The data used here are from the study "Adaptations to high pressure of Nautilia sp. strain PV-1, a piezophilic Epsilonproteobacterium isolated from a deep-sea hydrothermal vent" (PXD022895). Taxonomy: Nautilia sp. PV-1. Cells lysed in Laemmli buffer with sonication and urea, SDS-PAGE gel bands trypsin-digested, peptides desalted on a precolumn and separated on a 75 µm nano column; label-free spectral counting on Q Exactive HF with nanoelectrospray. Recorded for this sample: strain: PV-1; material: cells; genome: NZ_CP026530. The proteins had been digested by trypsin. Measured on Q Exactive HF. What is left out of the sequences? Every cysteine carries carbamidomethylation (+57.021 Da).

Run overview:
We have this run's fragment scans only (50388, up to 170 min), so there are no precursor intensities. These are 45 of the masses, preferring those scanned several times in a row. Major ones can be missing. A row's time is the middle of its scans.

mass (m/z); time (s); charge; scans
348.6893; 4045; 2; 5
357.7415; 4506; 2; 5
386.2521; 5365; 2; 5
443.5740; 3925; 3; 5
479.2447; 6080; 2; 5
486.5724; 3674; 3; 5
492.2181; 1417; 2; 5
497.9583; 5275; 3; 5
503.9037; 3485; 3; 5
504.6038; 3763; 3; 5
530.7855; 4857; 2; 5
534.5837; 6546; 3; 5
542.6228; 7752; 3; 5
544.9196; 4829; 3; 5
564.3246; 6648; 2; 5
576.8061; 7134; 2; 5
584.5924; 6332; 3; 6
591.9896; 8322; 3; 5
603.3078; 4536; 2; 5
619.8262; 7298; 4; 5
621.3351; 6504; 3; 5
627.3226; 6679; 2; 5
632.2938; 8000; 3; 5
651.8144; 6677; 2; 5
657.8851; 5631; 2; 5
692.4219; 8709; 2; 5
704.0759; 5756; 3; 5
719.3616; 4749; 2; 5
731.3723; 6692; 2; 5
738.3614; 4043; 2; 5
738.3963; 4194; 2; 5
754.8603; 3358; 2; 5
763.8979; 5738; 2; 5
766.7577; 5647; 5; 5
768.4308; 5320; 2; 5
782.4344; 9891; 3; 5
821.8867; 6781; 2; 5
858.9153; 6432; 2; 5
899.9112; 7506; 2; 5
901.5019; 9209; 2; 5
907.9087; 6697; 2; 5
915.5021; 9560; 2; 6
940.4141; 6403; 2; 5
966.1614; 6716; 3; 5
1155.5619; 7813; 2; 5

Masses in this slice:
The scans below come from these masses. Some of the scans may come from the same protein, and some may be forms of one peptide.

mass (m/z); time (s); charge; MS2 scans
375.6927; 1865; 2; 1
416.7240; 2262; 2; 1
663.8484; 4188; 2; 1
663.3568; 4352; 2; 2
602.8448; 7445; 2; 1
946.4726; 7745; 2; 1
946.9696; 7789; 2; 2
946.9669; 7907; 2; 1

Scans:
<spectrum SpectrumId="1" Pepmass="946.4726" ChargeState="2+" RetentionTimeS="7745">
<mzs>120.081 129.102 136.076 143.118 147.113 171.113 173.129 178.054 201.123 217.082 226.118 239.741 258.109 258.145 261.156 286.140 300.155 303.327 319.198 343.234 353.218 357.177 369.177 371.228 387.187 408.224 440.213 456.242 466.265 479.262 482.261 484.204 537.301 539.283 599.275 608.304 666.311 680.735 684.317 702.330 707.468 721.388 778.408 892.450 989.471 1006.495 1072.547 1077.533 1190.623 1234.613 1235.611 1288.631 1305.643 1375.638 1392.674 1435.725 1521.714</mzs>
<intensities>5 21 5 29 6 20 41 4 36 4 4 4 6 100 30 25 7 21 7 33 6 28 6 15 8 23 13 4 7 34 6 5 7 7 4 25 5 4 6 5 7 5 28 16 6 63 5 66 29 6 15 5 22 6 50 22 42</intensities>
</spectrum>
Peptide: SLGIESDLANNGLEAFNK
Conf.: 99%
Protein: Sensory/regulatory protein RpfC (NAMH_1274, B9L5M9, Nautilia profundicola)
Annotated peaks: 120.081 -> immonium F, 129.102 -> y1-H2O, 143.118 -> int(LG-CO), 147.113 -> y1, 171.113 -> int(LG), 173.129 -> a2, 201.123 -> b2, 217.082 -> int(ES), 258.145 -> b3, 261.156 -> y2, 300.155 -> int(GIE), 343.234 -> a4, 353.218 -> b4-H2O, 371.228 -> b4, 387.187 -> int(GIES), 408.224 -> y3, 479.262 -> y4, 482.261 -> b5-H2O, 608.304 -> y5, 684.317 -> b7-H2O, 702.330 -> b7, 721.388 -> y6, 778.408 -> y7, 892.450 -> y8, 989.471 -> y9-NH3, 1006.495 -> y9, 1077.533 -> y10, 1190.623 -> y11, 1305.643 -> y12, 1375.638 -> y13-NH3, 1392.674 -> y13, 1521.714 -> y14

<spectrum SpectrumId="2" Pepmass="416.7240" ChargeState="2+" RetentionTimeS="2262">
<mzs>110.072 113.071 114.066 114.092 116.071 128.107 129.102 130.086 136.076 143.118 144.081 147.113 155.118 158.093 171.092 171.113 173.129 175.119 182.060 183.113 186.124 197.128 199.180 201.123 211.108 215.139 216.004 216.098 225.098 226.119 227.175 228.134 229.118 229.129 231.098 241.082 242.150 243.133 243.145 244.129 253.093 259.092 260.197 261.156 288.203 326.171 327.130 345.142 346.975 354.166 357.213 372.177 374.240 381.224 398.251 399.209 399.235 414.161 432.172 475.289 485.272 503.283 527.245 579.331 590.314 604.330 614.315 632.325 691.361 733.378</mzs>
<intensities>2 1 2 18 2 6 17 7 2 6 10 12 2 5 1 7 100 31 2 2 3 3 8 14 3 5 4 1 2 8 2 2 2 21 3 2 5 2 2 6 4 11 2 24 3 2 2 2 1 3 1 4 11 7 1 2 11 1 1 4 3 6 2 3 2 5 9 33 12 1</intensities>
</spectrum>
Peptide: LESELNK
Conf.: 70%
Runners-up: LESEINK (confidence 15%)
Protein: Sensory/regulatory protein RpfC (NAMH_1274, B9L5M9, Nautilia profundicola)
Annotated peaks (best match): 129.102 -> y1-H2O, 130.086 -> y1-NH3, 147.113 -> y1, 215.139 -> a2, 243.133 -> b2, 243.145 -> y2-H2O, 244.129 -> y2-NH3, 261.156 -> y2, 357.213 -> y3-NH3, 374.240 -> y3, 485.272 -> y4-H2O, 503.283 -> y4, 590.314 -> y5

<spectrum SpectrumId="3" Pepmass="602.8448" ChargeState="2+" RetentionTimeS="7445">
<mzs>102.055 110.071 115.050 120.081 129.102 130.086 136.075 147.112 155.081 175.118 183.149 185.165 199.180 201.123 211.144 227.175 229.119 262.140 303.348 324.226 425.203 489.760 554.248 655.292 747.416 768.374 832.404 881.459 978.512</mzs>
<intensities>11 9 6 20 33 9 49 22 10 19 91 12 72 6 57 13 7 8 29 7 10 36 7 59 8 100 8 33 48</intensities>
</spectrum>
Peptide: no reliable match

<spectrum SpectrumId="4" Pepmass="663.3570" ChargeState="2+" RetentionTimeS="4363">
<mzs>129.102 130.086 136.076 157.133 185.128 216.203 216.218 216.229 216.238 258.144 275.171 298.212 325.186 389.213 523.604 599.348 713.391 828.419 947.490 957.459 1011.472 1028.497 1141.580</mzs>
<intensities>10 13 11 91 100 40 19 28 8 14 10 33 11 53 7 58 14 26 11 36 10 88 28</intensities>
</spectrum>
Peptide: ALIAEDNPINQK
Conf.: 99%
Protein: Sensory/regulatory protein RpfC (NAMH_1274, B9L5M9, Nautilia profundicola)
Annotated peaks: 129.102 -> y1-H2O, 130.086 -> y1-NH3, 157.133 -> a2, 185.128 -> b2, 258.144 -> y2-NH3, 275.171 -> y2, 298.212 -> b3, 325.186 -> int(NPI), 389.213 -> y3, 599.348 -> y5, 713.391 -> y6, 828.419 -> y7, 957.459 -> y8, 1011.472 -> y9-NH3, 1028.497 -> y9, 1141.580 -> y10

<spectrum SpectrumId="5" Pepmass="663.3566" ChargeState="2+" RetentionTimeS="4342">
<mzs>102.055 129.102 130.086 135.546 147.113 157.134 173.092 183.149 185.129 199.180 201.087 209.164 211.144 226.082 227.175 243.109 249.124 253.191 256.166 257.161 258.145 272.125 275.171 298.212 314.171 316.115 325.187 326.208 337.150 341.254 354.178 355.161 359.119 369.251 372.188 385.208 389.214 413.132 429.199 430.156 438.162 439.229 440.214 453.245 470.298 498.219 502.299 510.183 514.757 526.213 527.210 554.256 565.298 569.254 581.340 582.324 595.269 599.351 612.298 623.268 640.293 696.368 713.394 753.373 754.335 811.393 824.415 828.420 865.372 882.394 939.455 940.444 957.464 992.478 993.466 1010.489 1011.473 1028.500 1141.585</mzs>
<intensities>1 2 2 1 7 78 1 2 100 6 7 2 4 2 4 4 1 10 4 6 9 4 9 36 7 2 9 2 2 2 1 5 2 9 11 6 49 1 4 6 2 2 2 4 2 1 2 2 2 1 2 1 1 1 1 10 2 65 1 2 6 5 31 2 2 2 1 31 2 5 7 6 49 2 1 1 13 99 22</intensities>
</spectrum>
The same precursor as scan 4 and at about the same time. The peaks in common include scan 4's y2, y3, y5, y6, y7, y8, y9 and y10.
Peptide: ALIAEDNPINQK
Conf.: 99%
Protein: Sensory/regulatory protein RpfC (NAMH_1274, B9L5M9, Nautilia profundicola)
Annotated peaks: 102.055 -> immonium E, 129.102 -> y1-H2O, 130.086 -> y1-NH3, 147.113 -> y1, 157.134 -> a2, 173.092 -> int(AE-CO), 183.149 -> int(PI-CO), 185.129 -> b2, 199.180 -> int(LI-CO), 201.087 -> int(AE), 211.144 -> int(PI), 227.175 -> int(LI), 243.109 -> int(NQ), 257.161 -> y2-H2O, 258.145 -> y2-NH3, 275.171 -> y2, 298.212 -> b3, 314.171 -> int(IAE), 316.115 -> int(AED), 325.187 -> int(NPI), 341.254 -> a4, 359.119 -> int(EDN), 369.251 -> b4, 372.188 -> y3-NH3, 389.214 -> y3, 429.199 -> int(IAED), 430.156 -> int(AEDN), 439.229 -> int(NPIN), 440.214 -> int(DNPI), 453.245 -> int(PINQ), 502.299 -> y4, 514.757 -> y9++, 582.324 -> y5-NH3, 599.351 -> y5, 696.368 -> y6-NH3, 713.394 -> y6, 811.393 -> y7-NH3, 824.415 -> b8, 828.420 -> y7, 939.455 -> y8-H2O, 940.444 -> y8-NH3, 957.464 -> y8, 1010.489 -> y9-H2O, 1011.473 -> y9-NH3, 1028.500 -> y9, 1141.585 -> y10

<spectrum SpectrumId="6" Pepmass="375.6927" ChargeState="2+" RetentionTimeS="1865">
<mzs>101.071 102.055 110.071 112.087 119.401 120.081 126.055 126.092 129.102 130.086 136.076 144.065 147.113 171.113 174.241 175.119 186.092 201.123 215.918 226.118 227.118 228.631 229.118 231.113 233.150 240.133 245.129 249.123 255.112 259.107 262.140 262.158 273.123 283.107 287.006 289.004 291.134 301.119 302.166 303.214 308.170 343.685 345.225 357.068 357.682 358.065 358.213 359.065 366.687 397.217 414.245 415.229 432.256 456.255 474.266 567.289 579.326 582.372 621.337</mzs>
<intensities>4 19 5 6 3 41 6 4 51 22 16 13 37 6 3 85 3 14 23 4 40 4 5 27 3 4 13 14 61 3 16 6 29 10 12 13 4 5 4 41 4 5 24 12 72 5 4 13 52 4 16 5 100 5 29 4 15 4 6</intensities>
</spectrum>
Peptide: no confident match

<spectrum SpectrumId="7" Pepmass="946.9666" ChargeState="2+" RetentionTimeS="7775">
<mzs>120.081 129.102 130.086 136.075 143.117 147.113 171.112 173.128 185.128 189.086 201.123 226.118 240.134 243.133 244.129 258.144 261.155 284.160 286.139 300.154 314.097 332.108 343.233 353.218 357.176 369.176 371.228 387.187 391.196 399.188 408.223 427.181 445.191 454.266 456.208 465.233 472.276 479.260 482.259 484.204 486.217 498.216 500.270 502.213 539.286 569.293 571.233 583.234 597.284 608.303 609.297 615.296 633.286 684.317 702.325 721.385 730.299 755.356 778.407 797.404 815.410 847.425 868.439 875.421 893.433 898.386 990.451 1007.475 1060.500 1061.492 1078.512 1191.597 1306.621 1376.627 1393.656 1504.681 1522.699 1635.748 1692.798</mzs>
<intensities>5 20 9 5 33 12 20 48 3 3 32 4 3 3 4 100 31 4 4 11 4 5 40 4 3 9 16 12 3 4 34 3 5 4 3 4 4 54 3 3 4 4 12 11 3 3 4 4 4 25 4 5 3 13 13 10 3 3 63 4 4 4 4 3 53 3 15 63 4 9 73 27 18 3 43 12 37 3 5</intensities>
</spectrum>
Compared with scan 1, this peptide measures about 0.99 Da heavier. Shared peaks include scan 1's b7, y1, y2, y3, y4, y5, y6 and y7. Moved by the same mass: scan 1's y8 to 893.433, y9 to 1007.475, y10 to 1078.512, y11 to 1191.597, y12 to 1306.621.
Peptide: SLGIESDLANN(deam)GLEAFNK
Conf.: 99%
Protein: Sensory/regulatory protein RpfC (NAMH_1274, B9L5M9, Nautilia profundicola)
Annotated peaks: 120.081 -> immonium F, 129.102 -> y1-H2O, 130.086 -> y1-NH3, 143.117 -> int(LG-CO), 147.113 -> y1, 171.112 -> int(LG), 173.128 -> a2, 185.128 -> int(LA), 201.123 -> b2, 240.134 -> b3-H2O, 243.133 -> int(IE), 244.129 -> y2-NH3, 258.144 -> b3, 261.155 -> y2, 286.139 -> int(N(deam)GL), 300.154 -> int(GIE), 314.097 -> int(ESD-H2O), 332.108 -> int(ESD), 343.233 -> a4, 353.218 -> b4-H2O, 371.228 -> b4, 387.187 -> int(GIES), 391.196 -> y3-NH3, 408.223 -> y3, 445.191 -> int(IESD), 472.276 -> a5, 479.260 -> y4, 482.259 -> b5-H2O, 500.270 -> b5, 569.293 -> b6-H2O, 608.303 -> y5, 684.317 -> b7-H2O, 702.325 -> b7, 721.385 -> y6, 778.407 -> y7, 797.404 -> b8-H2O, 815.410 -> b8, 868.439 -> b9-H2O, 875.421 -> y8-H2O, 893.433 -> y8, 990.451 -> y9-NH3, 1007.475 -> y9, 1060.500 -> y10-H2O, 1061.492 -> y10-NH3, 1078.512 -> y10, 1191.597 -> y11, 1306.621 -> y12, 1376.627 -> y13-NH3, 1393.656 -> y13, 1504.681 -> y14-H2O, 1522.699 -> y14, 1692.798 -> y16

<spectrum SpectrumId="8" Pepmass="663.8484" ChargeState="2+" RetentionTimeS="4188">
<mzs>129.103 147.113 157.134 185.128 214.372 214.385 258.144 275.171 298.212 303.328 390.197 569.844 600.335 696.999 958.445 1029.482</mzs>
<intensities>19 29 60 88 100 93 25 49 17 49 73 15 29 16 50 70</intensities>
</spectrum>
Against scan 4, the neutral mass is about 0.98 Da heavier. The peaks in common include scan 4's b2, b3 and y2. Moved by the same mass: that scan's y3 to 390.197, y5 to 600.335, y8 to 958.445, y9 to 1029.482.
Peptide: ALIAEDNPIN(deam)QK
Conf.: 98%
Protein: Sensory/regulatory protein RpfC (NAMH_1274, B9L5M9, Nautilia profundicola)
Annotated peaks: 129.103 -> y1-H2O, 147.113 -> y1, 157.134 -> a2, 185.128 -> b2, 258.144 -> y2-NH3, 275.171 -> y2, 298.212 -> b3, 390.197 -> y3, 600.335 -> y5, 958.445 -> y8, 1029.482 -> y9

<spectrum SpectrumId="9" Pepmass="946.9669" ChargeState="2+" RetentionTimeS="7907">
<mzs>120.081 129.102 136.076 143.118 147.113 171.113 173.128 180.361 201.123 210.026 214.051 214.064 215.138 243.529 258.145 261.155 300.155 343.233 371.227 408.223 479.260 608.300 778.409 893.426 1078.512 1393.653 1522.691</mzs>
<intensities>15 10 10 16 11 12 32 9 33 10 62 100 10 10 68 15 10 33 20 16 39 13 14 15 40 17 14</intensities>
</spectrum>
The same precursor as scan 7, but 2 min later. Shared peaks include scan 7's y3, y4, y5, y7, y8, y10, y13 and y14.
Peptide: SLGIESDLANN(deam)GLEAFNK
Conf.: 98%
Protein: Sensory/regulatory protein RpfC (NAMH_1274, B9L5M9, Nautilia profundicola)
Annotated peaks: 120.081 -> immonium F, 129.102 -> y1-H2O, 143.118 -> int(LG-CO), 147.113 -> y1, 171.113 -> int(LG), 173.128 -> a2, 201.123 -> b2, 258.145 -> b3, 261.155 -> y2, 300.155 -> int(GIE), 343.233 -> a4, 371.227 -> b4, 408.223 -> y3, 479.260 -> y4, 608.300 -> y5, 778.409 -> y7, 893.426 -> y8, 1078.512 -> y10, 1393.653 -> y13, 1522.691 -> y14

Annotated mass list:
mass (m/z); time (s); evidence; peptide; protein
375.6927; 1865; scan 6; unassigned; -
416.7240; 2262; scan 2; LESELNK (I or L uncertain); Sensory/regulatory protein RpfC (B9L5M9)
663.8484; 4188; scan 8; ALIAEDNPIN(deam)QK; Sensory/regulatory protein RpfC (B9L5M9)
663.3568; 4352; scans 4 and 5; ALIAEDNPINQK; Sensory/regulatory protein RpfC (B9L5M9)
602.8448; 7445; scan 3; unassigned; -
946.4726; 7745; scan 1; SLGIESDLANNGLEAFNK; Sensory/regulatory protein RpfC (B9L5M9)
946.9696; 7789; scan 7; SLGIESDLANN(deam)GLEAFNK; Sensory/regulatory protein RpfC (B9L5M9)
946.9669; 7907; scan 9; SLGIESDLANN(deam)GLEAFNK; Sensory/regulatory protein RpfC (B9L5M9)

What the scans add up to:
- Scans 1, 2, 4, 5, 7, 8 and 9: 3 peptides of Sensory/regulatory protein RpfC (NAMH_1274, B9L5M9, Nautilia profundicola). These scans cover residues 605-611, 771-782 and 790-807 of its 1030 residues.